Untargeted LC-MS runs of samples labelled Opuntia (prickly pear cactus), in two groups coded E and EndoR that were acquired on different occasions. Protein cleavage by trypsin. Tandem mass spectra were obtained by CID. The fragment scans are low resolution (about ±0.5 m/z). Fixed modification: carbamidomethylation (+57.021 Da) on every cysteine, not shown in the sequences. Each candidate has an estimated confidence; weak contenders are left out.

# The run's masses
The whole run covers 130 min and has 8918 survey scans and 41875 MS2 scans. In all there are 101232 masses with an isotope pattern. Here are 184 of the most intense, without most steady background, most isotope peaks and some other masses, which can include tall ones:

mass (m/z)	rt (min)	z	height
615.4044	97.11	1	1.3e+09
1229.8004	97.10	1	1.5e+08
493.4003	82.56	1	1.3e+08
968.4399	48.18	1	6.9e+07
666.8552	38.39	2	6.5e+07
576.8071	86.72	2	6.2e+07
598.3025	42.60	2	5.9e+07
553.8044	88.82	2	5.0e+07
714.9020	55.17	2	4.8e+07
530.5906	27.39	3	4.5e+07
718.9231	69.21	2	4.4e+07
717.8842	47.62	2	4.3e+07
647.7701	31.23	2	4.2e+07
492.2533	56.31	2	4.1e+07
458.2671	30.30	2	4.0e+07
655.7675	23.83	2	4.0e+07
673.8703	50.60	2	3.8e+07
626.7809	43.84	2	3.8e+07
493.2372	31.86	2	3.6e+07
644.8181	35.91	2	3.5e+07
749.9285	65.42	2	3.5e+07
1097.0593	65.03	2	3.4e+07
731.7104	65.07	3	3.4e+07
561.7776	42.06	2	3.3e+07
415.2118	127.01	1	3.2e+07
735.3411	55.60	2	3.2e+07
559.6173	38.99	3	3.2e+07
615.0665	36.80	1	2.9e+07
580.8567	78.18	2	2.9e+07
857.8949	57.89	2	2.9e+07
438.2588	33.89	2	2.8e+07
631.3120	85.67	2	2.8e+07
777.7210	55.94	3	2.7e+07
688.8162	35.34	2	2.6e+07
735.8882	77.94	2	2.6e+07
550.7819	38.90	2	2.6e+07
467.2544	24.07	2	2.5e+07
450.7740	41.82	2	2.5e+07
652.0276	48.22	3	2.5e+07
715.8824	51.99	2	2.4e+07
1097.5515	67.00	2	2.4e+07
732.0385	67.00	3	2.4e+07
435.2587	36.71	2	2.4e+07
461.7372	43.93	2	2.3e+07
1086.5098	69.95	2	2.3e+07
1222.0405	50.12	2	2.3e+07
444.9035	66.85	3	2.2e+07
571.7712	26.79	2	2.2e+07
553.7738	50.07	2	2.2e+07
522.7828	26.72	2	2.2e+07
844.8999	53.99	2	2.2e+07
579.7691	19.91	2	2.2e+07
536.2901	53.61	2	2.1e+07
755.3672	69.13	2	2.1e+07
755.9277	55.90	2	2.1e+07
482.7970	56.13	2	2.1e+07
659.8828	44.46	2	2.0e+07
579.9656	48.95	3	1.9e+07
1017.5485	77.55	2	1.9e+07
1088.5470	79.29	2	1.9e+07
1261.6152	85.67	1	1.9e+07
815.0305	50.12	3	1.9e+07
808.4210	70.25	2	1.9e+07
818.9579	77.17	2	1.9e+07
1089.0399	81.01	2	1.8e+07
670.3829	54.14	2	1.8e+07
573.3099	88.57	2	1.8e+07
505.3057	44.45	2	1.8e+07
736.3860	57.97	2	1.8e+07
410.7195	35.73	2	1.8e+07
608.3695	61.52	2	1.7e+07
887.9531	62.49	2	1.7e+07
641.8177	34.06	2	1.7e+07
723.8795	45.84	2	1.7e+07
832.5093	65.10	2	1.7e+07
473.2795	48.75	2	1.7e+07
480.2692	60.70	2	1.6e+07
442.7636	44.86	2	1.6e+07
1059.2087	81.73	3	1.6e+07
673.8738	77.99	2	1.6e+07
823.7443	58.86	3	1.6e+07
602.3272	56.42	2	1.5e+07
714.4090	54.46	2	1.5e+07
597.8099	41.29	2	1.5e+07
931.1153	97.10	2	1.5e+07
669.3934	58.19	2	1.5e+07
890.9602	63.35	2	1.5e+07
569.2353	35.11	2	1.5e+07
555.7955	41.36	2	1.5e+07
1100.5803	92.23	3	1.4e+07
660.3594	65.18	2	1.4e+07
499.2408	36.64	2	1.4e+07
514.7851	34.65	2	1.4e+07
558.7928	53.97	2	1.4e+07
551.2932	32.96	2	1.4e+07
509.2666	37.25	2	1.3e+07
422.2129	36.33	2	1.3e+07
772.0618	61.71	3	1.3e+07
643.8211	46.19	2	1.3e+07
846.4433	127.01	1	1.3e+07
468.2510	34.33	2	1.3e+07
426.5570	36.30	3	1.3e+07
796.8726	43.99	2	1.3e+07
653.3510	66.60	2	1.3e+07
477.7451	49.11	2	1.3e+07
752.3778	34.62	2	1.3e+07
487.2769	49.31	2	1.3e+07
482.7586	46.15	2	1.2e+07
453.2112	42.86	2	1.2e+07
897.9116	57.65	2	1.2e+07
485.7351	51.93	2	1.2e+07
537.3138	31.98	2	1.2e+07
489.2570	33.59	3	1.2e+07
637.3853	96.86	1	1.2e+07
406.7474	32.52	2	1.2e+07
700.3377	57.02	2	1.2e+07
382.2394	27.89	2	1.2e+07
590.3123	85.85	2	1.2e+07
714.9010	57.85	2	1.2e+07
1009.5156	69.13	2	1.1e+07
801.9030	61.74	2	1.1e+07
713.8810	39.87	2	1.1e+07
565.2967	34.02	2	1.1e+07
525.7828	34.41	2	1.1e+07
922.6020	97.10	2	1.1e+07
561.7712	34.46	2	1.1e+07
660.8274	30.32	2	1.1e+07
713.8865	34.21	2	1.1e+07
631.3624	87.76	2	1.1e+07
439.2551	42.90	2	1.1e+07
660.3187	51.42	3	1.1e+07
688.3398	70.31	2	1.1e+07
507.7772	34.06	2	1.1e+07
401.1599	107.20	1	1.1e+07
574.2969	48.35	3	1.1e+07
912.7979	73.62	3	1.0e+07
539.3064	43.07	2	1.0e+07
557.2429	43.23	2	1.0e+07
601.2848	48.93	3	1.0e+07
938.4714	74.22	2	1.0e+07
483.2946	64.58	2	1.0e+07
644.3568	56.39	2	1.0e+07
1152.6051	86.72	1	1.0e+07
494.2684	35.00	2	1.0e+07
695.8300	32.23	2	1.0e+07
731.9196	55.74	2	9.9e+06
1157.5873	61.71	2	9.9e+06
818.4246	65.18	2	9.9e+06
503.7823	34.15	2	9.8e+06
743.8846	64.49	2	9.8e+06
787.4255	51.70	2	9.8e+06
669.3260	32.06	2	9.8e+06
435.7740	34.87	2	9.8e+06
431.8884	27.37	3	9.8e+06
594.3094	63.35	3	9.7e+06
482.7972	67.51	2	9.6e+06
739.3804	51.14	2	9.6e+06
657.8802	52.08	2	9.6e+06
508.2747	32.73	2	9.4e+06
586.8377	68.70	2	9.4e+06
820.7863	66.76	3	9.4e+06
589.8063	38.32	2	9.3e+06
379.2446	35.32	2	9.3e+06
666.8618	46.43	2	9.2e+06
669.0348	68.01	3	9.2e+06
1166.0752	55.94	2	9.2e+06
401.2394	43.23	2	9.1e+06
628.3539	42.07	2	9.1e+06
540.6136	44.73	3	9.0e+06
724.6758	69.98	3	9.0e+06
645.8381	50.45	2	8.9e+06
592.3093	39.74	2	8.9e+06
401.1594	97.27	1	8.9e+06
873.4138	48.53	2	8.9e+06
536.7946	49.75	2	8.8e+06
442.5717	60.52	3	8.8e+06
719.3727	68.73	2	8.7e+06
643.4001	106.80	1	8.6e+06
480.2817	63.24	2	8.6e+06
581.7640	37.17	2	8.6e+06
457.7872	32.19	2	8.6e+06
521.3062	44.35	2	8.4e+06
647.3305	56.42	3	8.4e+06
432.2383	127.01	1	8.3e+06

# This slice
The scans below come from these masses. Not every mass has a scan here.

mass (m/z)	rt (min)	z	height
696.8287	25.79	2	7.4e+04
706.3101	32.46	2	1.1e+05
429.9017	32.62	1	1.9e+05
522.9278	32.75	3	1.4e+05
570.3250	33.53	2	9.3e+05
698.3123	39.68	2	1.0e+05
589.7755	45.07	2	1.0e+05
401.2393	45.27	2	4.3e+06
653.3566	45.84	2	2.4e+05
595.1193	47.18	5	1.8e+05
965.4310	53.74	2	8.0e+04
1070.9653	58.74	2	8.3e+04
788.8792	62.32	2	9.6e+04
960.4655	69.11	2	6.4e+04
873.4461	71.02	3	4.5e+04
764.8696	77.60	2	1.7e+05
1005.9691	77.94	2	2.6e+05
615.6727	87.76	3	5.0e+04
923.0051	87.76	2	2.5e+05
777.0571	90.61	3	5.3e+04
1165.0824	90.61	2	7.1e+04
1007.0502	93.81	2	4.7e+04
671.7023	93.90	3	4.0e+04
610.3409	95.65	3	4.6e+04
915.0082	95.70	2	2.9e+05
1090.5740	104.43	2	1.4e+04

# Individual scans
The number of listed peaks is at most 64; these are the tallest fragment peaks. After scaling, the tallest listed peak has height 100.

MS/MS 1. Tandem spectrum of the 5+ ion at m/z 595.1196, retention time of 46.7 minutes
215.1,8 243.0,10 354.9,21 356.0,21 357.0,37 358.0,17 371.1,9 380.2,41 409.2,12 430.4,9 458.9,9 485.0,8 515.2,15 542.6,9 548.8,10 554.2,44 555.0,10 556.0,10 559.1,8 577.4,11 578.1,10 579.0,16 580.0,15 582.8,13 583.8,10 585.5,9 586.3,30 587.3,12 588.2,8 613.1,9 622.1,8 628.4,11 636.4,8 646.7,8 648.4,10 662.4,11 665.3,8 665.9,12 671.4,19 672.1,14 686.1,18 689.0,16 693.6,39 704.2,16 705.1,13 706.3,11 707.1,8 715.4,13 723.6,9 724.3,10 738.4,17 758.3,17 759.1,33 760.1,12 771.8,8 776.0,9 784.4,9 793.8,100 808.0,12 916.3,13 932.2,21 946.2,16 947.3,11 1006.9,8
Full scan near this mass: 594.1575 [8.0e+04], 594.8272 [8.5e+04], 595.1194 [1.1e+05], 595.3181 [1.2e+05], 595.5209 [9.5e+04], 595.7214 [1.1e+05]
Rank 1: SLNDHHVLLEGTLLKPNMVTPGSENKK (confidence 99%)
Peaks accounted for: 380.2 y7^2, 458.9 b8^2, 586.3 y16^3, 686.1 b6-H2O or y19^3, 704.2 b6, 715.4 y13^2 or b13^2, 759.1 y7, 760.1 y7 M+1, 771.8 y14^2 or b14^2, 916.3 b8, 1006.9 b18^2

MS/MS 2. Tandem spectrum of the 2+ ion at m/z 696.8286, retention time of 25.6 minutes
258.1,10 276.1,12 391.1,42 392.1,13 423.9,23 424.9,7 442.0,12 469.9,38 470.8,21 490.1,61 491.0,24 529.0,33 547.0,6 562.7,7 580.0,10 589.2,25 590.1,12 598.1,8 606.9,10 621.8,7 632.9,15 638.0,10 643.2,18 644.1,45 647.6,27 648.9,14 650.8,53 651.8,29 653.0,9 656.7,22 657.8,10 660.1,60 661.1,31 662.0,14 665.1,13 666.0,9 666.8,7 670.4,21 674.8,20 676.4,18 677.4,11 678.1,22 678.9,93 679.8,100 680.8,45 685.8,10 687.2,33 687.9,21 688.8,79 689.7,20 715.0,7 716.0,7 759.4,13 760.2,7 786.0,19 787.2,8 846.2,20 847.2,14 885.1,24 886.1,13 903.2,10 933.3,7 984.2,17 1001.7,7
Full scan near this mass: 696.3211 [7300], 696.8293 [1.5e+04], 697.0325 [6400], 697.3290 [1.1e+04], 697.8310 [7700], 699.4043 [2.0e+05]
Rank 1: ESENSSVAVVDEK (confidence 99%)
Peaks accounted for: 258.1 y2-H2O, 276.1 y2, 391.1 y3, 392.1 y3 M+1, 423.9 y8^2, 442.0 b4-H2O, 490.1 y4, 491.0 y4 M+1, 529.0 b5-H2O, 547.0 b5, 589.2 y5, 590.1 y5 M+1, 643.2 y6-NH3, 660.1 y6, 661.1 y6 M+1, 716.0 b7-NH3, 759.4 y7, 760.2 y7 M+1, 846.2 y8, 903.2 b9, 933.3 y9

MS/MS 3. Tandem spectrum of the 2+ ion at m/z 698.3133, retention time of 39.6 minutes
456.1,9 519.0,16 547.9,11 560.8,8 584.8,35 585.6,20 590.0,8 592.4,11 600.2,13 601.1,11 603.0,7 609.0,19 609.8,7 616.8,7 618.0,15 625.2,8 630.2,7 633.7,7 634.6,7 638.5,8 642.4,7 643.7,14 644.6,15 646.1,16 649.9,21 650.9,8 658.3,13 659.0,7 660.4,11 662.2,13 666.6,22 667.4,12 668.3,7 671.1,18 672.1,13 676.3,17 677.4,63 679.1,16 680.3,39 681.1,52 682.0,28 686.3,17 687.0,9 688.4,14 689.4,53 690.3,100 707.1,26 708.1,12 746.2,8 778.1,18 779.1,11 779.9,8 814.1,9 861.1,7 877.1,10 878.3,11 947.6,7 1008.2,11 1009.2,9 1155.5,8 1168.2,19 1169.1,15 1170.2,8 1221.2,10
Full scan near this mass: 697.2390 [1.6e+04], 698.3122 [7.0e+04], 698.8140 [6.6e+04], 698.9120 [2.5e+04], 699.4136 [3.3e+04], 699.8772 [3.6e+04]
Rank 1: NICTEAGMCAIR (confidence 99%)
Peaks accounted for: 519.0 y4, 584.8 y10^2, 590.0 a5, 618.0 b5, 671.1 b6-H2O, 689.4 p-H2O^2, 707.1 y6, 708.1 y6 M+1, 746.2 b7, 778.1 y7, 779.1 y7 M+1, 877.1 b8, 1008.2 y9, 1168.2 y10, 1169.1 y10 M+1, 1221.2 b11

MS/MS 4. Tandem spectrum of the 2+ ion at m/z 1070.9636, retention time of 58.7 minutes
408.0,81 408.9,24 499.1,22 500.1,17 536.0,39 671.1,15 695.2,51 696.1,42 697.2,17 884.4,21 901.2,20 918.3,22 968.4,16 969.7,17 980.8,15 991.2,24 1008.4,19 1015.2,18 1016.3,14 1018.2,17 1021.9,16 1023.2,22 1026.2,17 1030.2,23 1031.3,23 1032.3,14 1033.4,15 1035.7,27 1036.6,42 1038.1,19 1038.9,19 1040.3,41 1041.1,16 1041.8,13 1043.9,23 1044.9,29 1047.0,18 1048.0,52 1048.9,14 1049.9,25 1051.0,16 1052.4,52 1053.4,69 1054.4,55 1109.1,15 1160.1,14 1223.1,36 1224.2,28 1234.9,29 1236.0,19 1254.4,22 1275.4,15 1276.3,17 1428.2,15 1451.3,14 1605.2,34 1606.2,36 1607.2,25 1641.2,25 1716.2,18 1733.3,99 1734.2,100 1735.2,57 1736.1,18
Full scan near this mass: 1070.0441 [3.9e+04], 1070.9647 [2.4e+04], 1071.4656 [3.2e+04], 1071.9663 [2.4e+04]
Rank 1: NEEGNFNLNQM[+15.9949]NAIQPEY (confidence 90%)
Peaks accounted for: 408.0 y3, 408.9 y3 M+1, 536.0 y4, 901.2 b8-NH3, 918.3 b8, 1015.2 b9-NH3, 1016.3 b9-NH3 M+1, 1109.1 y9, 1223.1 y10, 1224.2 y10 M+1

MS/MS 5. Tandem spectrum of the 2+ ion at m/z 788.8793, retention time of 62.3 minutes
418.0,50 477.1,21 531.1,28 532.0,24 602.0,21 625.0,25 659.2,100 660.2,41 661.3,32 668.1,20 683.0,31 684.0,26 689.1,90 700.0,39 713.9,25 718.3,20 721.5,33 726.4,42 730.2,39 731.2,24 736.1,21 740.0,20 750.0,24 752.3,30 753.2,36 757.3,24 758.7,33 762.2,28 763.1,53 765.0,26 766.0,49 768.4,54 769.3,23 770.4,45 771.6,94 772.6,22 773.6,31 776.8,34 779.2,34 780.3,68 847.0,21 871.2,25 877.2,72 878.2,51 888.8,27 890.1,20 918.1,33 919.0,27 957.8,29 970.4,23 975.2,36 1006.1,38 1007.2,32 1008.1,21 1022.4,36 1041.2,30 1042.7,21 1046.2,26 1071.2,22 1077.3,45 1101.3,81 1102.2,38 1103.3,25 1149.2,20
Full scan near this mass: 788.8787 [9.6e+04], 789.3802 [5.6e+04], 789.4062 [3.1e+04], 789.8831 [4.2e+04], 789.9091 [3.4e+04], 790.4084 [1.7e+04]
Rank 1: NGEQAAEFAGALGWR (confidence 99%)
Peaks accounted for: 418.0 y3, 531.1 y4, 602.0 y5, 659.2 y6, 660.2 y6 M+1, 700.0 b7, 730.2 y7, 731.2 y7 M+1, 877.2 y8, 878.2 y8 M+1, 918.1 b9, 975.2 b10, 1046.2 b11, 1077.3 y10

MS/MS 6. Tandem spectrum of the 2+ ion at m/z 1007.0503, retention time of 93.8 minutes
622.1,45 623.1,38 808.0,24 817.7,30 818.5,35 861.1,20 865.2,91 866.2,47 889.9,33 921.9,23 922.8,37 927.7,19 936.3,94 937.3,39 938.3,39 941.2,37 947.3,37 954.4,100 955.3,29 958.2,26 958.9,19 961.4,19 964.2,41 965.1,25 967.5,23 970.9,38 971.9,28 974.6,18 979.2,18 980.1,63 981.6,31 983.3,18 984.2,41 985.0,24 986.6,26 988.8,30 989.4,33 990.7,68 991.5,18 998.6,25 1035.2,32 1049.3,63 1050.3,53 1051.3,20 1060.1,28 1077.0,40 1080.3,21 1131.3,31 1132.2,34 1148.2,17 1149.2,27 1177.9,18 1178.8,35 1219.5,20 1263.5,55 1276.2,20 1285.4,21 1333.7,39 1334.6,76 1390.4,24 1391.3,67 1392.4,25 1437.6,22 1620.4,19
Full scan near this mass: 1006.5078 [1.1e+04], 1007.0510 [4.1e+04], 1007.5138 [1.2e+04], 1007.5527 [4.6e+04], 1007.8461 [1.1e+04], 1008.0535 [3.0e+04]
Rank 1: GPVAANINNLLAGWTQVFK (confidence 60%)
Peaks accounted for: 622.1 y5, 865.2 y7, 866.2 y7 M+1, 936.3 y8, 937.3 y8 M+1, 964.2 b10, 965.1 b10 M+1, 1049.3 y9, 1050.3 y9 M+1, 1390.4 y12

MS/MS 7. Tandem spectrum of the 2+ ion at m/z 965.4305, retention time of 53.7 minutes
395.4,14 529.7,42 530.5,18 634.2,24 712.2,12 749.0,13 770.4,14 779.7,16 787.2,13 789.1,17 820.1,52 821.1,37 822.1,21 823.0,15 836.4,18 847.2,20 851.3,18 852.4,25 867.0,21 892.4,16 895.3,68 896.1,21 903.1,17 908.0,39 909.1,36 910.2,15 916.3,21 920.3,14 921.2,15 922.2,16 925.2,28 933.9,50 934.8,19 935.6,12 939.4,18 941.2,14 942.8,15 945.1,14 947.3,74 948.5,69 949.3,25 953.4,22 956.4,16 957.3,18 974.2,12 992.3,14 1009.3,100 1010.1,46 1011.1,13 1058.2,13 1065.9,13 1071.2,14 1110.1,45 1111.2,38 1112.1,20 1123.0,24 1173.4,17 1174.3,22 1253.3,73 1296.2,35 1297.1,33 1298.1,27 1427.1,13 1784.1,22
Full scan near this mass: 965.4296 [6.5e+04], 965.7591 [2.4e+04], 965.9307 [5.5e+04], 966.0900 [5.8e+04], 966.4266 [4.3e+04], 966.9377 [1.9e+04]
Rank 1: VEYELWTTSNDECGVK (confidence 99%)
Peaks accounted for: 634.2 b5, 820.1 b6, 851.3 y14^2, 903.1 b7-H2O, 908.0 y8, 921.2 b7, 956.4 p-H2O^2, 1009.3 y9, 1010.1 y9 M+1, 1110.1 y10, 1111.2 y10 M+1, 1296.2 y11, 1297.1 y11 M+1

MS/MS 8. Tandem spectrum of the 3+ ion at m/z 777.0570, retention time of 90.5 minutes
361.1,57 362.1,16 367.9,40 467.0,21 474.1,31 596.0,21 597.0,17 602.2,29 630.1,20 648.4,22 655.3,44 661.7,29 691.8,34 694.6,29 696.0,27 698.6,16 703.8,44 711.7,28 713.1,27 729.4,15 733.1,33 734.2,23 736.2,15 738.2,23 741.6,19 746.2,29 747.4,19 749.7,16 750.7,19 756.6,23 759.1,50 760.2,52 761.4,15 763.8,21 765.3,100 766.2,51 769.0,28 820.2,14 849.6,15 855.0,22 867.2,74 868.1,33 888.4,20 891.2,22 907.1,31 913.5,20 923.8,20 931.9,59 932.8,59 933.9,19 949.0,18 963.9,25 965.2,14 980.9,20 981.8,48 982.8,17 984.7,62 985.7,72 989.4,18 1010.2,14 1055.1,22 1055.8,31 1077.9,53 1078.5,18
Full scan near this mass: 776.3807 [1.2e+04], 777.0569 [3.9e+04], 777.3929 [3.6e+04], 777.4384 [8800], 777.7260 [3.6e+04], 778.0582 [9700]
Rank 1: GYFVEPTIISDVSTSMQIWR (confidence 99%)
Peaks accounted for: 361.1 y2, 362.1 y2 M+1, 367.9 b3, 467.0 b4, 474.1 y3, 596.0 b5, 602.2 y4, 655.3 y11^2, 711.7 y12^2, 733.1 y5, 746.2 b14-H2O^2, 820.2 y6, 867.2 y15^2, 931.9 y16^2, 981.8 y17^2, 984.7 b18^2, 1055.1 y18^2, 1077.9 b19^2

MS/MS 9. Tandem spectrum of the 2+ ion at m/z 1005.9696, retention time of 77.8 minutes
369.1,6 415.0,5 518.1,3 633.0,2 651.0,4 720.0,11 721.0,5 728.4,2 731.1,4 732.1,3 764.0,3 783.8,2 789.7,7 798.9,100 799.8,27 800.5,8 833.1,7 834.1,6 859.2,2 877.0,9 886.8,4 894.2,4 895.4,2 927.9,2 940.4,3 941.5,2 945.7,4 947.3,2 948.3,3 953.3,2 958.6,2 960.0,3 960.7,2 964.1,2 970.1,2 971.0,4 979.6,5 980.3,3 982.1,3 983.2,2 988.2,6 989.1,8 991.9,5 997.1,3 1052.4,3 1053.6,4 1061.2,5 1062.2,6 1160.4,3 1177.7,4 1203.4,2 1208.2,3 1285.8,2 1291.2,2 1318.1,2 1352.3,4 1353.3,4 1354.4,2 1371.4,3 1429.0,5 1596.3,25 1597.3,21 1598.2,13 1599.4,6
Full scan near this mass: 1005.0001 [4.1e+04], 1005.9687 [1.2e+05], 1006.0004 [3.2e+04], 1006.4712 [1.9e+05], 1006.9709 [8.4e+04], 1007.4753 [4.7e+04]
Rank 1: EEGVPFGSFDILSDDEVR (confidence 99%)
Peaks accounted for: 415.0 b4, 518.1 y4, 633.0 y5, 720.0 y6, 721.0 y6 M+1, 798.9 y14^2, 833.1 y7, 877.0 y16^2, 1061.2 y9, 1208.2 y10, 1291.2 b12, 1352.3 y12, 1596.3 y14, 1597.3 y14 M+1

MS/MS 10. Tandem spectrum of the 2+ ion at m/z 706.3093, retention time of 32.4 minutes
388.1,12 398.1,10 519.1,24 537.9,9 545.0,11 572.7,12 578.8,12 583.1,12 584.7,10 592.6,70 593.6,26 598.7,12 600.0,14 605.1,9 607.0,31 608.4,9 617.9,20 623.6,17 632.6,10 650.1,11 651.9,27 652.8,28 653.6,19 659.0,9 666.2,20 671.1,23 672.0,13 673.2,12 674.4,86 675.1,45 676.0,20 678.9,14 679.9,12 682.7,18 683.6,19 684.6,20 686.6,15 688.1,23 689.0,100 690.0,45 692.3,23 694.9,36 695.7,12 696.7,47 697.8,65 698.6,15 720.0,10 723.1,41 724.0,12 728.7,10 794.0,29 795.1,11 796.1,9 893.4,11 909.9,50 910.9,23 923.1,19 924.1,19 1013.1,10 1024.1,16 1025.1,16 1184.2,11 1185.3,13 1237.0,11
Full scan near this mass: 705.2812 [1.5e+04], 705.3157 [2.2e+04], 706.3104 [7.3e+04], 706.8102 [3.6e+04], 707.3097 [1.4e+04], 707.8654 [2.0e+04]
Compared with scan 3, the neutral mass is about 15.99 Da heavier. Recurring here: scan 3's b5 and y4. Shifted by that mass, divided by the ion's charge: scan 3's y6 to 723.1, y7 to 794.0, y9 to 1024.1, y10 to 1184.2, y10^2 to 592.6.
Rank 1: NICTEAGM[+15.9949]CAIR (confidence 99%)
Peaks accounted for: 388.1 b3, 519.1 y4, 592.6 y10^2, 600.0 b5-H2O, 617.9 b5, 666.2 y5, 671.1 b6-H2O, 689.0 b6, 690.0 b6 M+1, 723.1 y6, 724.0 y6 M+1, 794.0 y7, 795.1 y7 M+1, 923.1 y8, 1024.1 y9, 1184.2 y10

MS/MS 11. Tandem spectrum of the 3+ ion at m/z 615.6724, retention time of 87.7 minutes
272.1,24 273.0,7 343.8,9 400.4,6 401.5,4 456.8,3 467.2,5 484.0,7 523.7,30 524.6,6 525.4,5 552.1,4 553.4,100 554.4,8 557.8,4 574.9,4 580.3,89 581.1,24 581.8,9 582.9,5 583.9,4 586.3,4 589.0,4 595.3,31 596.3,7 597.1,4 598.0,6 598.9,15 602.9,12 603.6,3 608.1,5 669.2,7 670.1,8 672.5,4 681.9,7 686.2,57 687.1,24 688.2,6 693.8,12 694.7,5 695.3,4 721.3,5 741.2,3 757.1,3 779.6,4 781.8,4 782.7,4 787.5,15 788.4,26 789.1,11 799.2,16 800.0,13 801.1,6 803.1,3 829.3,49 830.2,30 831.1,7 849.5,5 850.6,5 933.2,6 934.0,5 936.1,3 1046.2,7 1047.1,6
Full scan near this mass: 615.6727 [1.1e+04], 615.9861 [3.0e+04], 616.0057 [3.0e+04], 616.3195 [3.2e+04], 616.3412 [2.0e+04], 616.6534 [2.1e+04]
Rank 1: WAM[+15.9949]LGVAGMLLPEVLTK (confidence 90%) / WAMLGVAGM[+15.9949]LLPEVLTK (confidence 5%)
Peaks accounted for (best match): 343.8 y6^2 or y3-NH3, 456.8 y8^2, 523.7 b10^2, 574.9 b5, 580.3 b11^2, 586.3 y11^2, 589.0 y5, 686.2 y6, 687.1 y6 M+1, 693.8 b13^2, 799.2 y7 or b15^2, 933.2 b9, 1046.2 b10, 1047.1 b10 M+1

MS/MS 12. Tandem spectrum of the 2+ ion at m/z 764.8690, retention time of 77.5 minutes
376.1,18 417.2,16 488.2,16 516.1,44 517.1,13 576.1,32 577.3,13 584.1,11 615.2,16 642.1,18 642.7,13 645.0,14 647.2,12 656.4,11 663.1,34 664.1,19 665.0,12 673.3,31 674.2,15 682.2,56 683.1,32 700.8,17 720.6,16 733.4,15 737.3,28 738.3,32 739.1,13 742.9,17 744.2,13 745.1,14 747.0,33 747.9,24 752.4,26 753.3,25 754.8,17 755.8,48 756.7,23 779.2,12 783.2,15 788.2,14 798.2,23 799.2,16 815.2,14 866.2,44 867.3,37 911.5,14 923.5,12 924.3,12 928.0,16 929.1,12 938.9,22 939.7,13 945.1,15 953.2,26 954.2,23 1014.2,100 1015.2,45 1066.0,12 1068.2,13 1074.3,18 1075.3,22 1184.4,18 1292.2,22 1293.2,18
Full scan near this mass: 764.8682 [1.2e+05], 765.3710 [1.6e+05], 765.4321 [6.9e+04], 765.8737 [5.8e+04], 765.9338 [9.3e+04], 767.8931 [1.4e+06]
Rank 1: SLPYDSPGQTFVAF (confidence 40%)
Peaks accounted for: 576.1 b5, 584.1 y5, 645.0 b6-H2O, 663.1 b6, 664.1 b6 M+1, 755.8 p-H2O^2, 866.2 y8, 945.1 b9, 953.2 y9, 1068.2 y10

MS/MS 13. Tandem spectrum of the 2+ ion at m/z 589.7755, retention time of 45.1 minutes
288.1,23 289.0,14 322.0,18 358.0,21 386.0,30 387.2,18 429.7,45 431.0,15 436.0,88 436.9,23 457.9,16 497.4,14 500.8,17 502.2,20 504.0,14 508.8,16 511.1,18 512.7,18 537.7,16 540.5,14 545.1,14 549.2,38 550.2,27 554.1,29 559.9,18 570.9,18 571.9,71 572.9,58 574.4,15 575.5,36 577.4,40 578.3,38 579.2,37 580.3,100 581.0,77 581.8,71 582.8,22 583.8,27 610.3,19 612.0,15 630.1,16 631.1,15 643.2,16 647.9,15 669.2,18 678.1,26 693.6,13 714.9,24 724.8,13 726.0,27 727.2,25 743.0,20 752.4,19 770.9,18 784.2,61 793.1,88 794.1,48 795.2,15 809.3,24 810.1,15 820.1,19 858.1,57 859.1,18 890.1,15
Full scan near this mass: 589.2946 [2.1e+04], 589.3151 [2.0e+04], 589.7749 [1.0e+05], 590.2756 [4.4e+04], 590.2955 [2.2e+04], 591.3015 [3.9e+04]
Rank 1: GNDVDEIFNR (confidence 99%)
Peaks accounted for: 358.0 a4, 386.0 b4, 436.0 y3, 436.9 y3 M+1, 549.2 y4, 580.3 p-H2O^2, 612.0 b6-H2O, 630.1 b6, 678.1 y5, 793.1 y6, 794.1 y6 M+1, 890.1 b8

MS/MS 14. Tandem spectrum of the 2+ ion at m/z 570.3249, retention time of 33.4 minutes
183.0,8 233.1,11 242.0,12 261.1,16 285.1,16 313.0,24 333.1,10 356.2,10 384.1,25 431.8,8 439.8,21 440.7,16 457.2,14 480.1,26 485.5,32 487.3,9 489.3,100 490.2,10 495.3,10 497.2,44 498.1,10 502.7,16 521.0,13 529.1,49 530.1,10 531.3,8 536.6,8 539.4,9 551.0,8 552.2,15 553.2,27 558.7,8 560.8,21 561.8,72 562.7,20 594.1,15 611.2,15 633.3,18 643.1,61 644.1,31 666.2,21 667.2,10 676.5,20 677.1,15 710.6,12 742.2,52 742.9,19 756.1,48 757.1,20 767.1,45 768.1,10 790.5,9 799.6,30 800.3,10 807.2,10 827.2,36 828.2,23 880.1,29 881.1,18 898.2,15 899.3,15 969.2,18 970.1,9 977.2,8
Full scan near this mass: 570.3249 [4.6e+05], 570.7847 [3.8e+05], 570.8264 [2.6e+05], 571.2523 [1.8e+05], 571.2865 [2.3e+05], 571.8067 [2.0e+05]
Rank 1: VAAAALNPVDAK (confidence 99%)
Peaks accounted for: 242.0 b3, 285.1 a4, 313.0 b4, 333.1 y3, 384.1 b5, 485.5 y10^2, 497.2 b6, 498.1 b6 M+1, 529.1 y5, 530.1 y5 M+1, 611.2 b7, 643.1 y6, 644.1 y6 M+1, 756.1 y7, 757.1 y7 M+1, 827.2 y8, 828.2 y8 M+1, 898.2 y9

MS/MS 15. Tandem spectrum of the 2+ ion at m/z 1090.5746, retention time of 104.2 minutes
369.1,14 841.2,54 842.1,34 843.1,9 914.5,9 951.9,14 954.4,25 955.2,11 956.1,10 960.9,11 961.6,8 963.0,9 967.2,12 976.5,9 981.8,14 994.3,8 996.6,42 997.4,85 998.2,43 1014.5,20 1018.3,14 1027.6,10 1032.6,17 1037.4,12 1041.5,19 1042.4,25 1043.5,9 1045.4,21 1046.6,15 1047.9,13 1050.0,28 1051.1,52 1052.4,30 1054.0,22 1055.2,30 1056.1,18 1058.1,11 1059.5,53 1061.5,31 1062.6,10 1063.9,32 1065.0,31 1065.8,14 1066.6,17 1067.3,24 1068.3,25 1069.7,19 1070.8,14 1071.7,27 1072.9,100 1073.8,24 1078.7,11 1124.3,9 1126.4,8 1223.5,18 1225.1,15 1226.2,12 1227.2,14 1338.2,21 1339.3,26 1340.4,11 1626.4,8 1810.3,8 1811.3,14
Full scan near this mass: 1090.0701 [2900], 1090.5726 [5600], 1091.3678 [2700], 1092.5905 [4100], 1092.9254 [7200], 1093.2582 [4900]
Rank 1: DAPGGPWQFVGLLPLFDPPR with an M+1 precursor (confidence 60%)
Peaks accounted for: 369.1 y3, 841.2 y7, 842.1 y7 M+1, 954.4 y8, 997.4 y18^2, 1032.6 y19^2, 1037.4 b10-H2O, 1055.2 b10, 1056.1 b10 M+1, 1067.3 y9, 1124.3 y10, 1223.5 y11, 1338.2 b13

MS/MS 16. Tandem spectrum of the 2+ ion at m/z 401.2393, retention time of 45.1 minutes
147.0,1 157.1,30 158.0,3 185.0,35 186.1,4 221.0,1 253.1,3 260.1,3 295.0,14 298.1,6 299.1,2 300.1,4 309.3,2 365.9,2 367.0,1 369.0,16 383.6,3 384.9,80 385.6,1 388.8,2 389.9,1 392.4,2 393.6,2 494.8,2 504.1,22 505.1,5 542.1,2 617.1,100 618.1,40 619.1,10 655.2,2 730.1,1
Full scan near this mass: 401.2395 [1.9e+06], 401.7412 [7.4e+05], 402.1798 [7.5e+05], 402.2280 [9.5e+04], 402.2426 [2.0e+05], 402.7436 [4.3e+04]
Rank 1: ALLDELK (confidence 65%) / AILDELK (confidence 25%)
Peaks accounted for (best match): 147.0 y1, 157.1 a2, 185.0 b2, 260.1 y2, 298.1 b3, 300.1 y5-H2O^2, 365.9 y6^2, 504.1 y4, 505.1 y4 M+1, 542.1 b5, 617.1 y5, 618.1 y5 M+1

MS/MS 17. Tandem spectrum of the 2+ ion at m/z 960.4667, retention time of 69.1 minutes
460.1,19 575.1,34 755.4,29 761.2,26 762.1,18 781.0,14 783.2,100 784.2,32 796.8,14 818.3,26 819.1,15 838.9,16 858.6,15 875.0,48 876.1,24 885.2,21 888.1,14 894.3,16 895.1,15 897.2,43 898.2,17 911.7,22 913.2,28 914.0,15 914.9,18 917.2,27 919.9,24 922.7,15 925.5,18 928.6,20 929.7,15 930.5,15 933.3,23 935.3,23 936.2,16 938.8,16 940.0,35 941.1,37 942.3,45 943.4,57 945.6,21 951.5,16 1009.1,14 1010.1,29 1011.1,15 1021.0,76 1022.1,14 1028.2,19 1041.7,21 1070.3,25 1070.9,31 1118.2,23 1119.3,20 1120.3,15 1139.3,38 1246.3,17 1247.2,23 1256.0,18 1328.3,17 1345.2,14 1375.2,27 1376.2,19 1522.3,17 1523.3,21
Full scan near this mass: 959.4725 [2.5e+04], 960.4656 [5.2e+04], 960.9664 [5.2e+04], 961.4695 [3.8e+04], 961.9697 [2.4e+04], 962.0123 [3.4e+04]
Rank 1: GNLLFEQDQNWDTALR (confidence 99%)
Peaks accounted for: 460.1 y4, 575.1 y5, 761.2 y6, 818.3 y13^2, 875.0 y14^2, 917.2 b8, 1028.2 b9-NH3, 1118.2 y9, 1119.3 y9 M+1, 1246.3 y10, 1328.3 b11-NH3, 1522.3 y12

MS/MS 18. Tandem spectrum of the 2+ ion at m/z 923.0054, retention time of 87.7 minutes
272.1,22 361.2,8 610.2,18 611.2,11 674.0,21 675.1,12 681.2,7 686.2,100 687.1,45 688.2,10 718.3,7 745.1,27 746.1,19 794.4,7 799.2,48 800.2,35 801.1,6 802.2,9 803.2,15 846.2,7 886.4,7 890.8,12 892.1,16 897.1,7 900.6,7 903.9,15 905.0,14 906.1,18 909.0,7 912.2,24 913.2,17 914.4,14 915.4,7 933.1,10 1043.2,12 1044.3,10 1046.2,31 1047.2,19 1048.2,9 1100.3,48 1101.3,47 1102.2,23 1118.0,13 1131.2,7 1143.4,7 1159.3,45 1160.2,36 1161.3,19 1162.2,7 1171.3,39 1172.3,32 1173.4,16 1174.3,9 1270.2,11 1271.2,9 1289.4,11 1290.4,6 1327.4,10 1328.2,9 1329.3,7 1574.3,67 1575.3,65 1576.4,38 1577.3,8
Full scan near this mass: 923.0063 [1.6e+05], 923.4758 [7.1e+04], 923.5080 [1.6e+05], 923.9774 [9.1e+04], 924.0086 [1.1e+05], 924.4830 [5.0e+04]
The same neutral mass as scan 11, at another charge and at about the same time. Recurring here: that scan's b9, b10 and y6.
Rank 1: WAM[+15.9949]LGVAGMLLPEVLTK (confidence 99%)
Peaks accounted for: 674.0 b6, 675.1 b6 M+1, 686.2 y6, 687.1 y6 M+1, 745.1 b7, 794.4 y15^2, 799.2 y7, 802.2 b8, 912.2 y8, 913.2 y8 M+1, 933.1 b9, 1043.2 y9, 1046.2 b10, 1047.2 b10 M+1, 1100.3 y10, 1159.3 b11, 1160.2 b11 M+1, 1171.3 y11, 1172.3 y11 M+1, 1327.4 y13, 1328.2 y13 M+1

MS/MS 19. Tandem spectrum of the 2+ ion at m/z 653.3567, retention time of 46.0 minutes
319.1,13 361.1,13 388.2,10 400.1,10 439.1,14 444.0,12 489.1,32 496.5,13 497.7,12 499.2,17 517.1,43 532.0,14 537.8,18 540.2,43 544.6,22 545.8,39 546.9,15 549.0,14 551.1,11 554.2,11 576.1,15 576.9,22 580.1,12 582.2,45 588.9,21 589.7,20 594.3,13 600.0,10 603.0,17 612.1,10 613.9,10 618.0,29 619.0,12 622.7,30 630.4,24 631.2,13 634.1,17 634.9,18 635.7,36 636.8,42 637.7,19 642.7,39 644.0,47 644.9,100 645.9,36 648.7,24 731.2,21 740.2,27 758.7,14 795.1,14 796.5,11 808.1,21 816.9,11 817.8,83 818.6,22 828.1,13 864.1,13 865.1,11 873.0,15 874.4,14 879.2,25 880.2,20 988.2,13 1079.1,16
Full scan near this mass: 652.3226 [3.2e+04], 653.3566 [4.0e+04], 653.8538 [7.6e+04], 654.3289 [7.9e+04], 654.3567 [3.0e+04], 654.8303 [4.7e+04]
Rank 1: no reliable match

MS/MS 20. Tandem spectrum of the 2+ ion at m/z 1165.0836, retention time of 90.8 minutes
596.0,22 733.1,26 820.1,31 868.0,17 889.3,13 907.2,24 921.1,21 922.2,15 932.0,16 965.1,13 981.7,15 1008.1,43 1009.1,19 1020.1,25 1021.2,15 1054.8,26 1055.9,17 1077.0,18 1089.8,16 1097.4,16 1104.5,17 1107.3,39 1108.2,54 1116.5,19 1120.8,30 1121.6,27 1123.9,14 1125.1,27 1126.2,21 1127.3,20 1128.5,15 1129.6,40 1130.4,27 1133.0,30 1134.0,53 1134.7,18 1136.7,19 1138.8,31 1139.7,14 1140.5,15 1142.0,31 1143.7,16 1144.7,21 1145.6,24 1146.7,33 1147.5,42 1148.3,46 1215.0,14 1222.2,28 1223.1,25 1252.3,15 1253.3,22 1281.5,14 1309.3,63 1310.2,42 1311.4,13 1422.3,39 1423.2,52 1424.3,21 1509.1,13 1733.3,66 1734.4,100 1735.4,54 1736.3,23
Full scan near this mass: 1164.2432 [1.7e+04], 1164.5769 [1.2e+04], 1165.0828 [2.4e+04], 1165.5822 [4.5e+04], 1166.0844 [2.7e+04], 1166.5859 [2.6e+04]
The same neutral mass as scan 8, in a different charge state and at about the same time. Shared peaks include scan 8's b5, y5, y6, y16^2 and y18^2.
Rank 1: GYFVEPTIISDVSTSMQIWR (confidence 99%)
Peaks accounted for: 596.0 b5, 733.1 y5, 820.1 y6, 889.3 b8-H2O, 907.2 b8, 921.1 y7, 922.2 y7 M+1, 932.0 y16^2, 1008.1 y8, 1009.1 y8 M+1, 1020.1 b9, 1021.2 b9 M+1, 1054.8 y18^2, 1107.3 y9 or b10, 1222.2 y10 or b11, 1309.3 y11, 1310.2 y11 M+1, 1422.3 y12

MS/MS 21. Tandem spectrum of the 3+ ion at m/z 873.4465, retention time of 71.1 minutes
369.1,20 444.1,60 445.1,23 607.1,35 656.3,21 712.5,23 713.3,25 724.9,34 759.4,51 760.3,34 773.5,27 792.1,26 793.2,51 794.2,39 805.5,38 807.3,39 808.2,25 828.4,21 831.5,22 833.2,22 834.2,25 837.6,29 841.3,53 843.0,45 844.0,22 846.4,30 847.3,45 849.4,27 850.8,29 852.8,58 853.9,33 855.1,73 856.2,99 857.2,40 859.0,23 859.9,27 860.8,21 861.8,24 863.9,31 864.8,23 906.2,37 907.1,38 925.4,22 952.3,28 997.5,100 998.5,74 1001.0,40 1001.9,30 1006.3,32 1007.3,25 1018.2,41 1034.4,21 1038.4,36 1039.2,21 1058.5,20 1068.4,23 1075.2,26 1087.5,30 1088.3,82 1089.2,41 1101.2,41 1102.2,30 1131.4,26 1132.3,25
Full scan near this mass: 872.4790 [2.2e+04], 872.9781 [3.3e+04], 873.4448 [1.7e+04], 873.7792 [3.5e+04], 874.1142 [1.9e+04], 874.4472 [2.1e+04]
Rank 1: IPEGM[+15.9949]ASEQAAPLLCAGVTVYSPLK (confidence 90%)
Peaks accounted for: 444.1 y4, 445.1 y4 M+1, 607.1 y5, 656.3 b13^2, 759.4 y14^2, 793.2 b15^2, 807.3 y7, 808.2 y7 M+1, 828.4 b16^2, 906.2 b18^2 or y8, 1006.3 b20^2, 1034.4 y10, 1038.4 y20^2, 1088.3 b21^2

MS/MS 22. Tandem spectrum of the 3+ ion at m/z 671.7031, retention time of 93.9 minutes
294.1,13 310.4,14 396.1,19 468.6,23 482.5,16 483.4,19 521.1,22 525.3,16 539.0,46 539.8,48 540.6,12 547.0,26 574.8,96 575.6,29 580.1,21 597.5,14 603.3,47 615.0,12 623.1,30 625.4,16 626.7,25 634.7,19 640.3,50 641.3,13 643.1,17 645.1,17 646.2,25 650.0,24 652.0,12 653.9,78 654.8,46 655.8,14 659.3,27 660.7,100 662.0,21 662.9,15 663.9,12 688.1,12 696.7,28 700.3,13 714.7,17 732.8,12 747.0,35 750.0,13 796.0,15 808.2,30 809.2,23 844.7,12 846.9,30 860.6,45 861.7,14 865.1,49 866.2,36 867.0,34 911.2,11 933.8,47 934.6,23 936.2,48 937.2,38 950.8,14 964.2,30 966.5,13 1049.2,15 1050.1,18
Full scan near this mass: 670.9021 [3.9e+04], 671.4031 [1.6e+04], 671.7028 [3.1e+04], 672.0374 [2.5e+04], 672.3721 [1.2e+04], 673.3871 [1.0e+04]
Rank 1: GPVAANINNLLAGWTQVFK (confidence 90%)
Peaks accounted for: 294.1 y2, 396.1 b5, 468.6 y8^2, 482.5 b10^2, 521.1 y4, 525.3 y9^2, 539.0 b11^2, 574.8 b12^2, 603.3 b13^2, 623.1 b7, 747.0 b15^2, 808.2 y6, 844.7 y15^2, 860.6 b17^2, 865.1 y7, 933.8 b18^2, 936.2 y8, 964.2 b10

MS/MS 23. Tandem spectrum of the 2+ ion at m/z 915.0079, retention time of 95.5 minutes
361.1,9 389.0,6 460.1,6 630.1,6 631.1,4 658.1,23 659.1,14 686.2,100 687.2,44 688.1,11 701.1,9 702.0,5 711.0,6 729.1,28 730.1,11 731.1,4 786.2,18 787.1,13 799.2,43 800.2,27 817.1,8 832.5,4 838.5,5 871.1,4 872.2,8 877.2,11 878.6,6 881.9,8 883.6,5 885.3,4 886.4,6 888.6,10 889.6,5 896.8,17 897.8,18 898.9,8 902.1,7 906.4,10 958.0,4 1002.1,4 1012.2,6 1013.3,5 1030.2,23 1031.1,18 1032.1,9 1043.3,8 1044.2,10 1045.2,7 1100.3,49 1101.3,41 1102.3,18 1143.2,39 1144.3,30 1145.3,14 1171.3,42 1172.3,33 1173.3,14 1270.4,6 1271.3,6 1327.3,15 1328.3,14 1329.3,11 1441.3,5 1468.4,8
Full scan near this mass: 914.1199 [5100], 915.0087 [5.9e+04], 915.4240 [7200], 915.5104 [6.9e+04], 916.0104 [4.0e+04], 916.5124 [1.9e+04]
Relative to scan 18, this peptide measures about 16.00 Da lighter. Shared peaks include scan 18's y6, y7, y9, y10, y11 and y13. Moved by the same mass: scan 18's b6 to 658.1, b7 to 729.1, b8 to 786.2, b10 to 1030.2, b11 to 1143.2.
Rank 1: WAMLGVAGMLLPEVLTK (confidence 99%)
Peaks accounted for: 361.1 y3, 389.0 b3, 460.1 y4, 630.1 a6, 658.1 b6, 686.2 y6, 687.2 y6 M+1, 701.1 a7, 711.0 b7-H2O, 729.1 b7, 730.1 b7 M+1, 786.2 b8, 799.2 y7, 800.2 y7 M+1, 1012.2 b10-H2O, 1013.3 b10-H2O M+1, 1030.2 b10, 1031.1 b10 M+1, 1043.3 y9, 1100.3 y10, 1101.3 y10 M+1, 1143.2 b11, 1144.3 b11 M+1, 1171.3 y11, 1172.3 y11 M+1, 1270.4 y12, 1271.3 y12 M+1, 1327.3 y13, 1328.3 y13 M+1, 1468.4 b14

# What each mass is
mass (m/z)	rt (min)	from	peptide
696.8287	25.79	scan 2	ESENSSVAVVDEK
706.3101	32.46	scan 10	NICTEAGM[+15.9949]CAIR
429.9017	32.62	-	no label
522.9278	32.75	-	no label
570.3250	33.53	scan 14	VAAAALNPVDAK
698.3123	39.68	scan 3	NICTEAGMCAIR
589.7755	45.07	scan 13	GNDVDEIFNR
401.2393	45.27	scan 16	ALLDELK (I or L uncertain)
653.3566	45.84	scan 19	no label
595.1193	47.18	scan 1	SLNDHHVLLEGTLLKPNMVTPGSENKK
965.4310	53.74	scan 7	VEYELWTTSNDECGVK
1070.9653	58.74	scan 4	NEEGNFNLNQM[+15.9949]NAIQPEY
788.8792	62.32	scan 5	NGEQAAEFAGALGWR
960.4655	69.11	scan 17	GNLLFEQDQNWDTALR
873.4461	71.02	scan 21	IPEGM[+15.9949]ASEQAAPLLCAGVTVYSPLK
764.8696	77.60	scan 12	SLPYDSPGQTFVAF (only a guess)
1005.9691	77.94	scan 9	EEGVPFGSFDILSDDEVR
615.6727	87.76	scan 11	WAM[+15.9949]LGVAGMLLPEVLTK (site uncertain)
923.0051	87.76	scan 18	WAM[+15.9949]LGVAGMLLPEVLTK
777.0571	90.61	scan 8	GYFVEPTIISDVSTSMQIWR
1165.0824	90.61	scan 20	GYFVEPTIISDVSTSMQIWR
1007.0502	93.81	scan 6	GPVAANINNLLAGWTQVFK (uncertain)
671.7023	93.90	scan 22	GPVAANINNLLAGWTQVFK
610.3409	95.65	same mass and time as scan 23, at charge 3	WAMLGVAGMLLPEVLTK
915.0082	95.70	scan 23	WAMLGVAGMLLPEVLTK
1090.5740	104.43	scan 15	DAPGGPWQFVGLLPLFDPPR with an M+1 precursor (uncertain)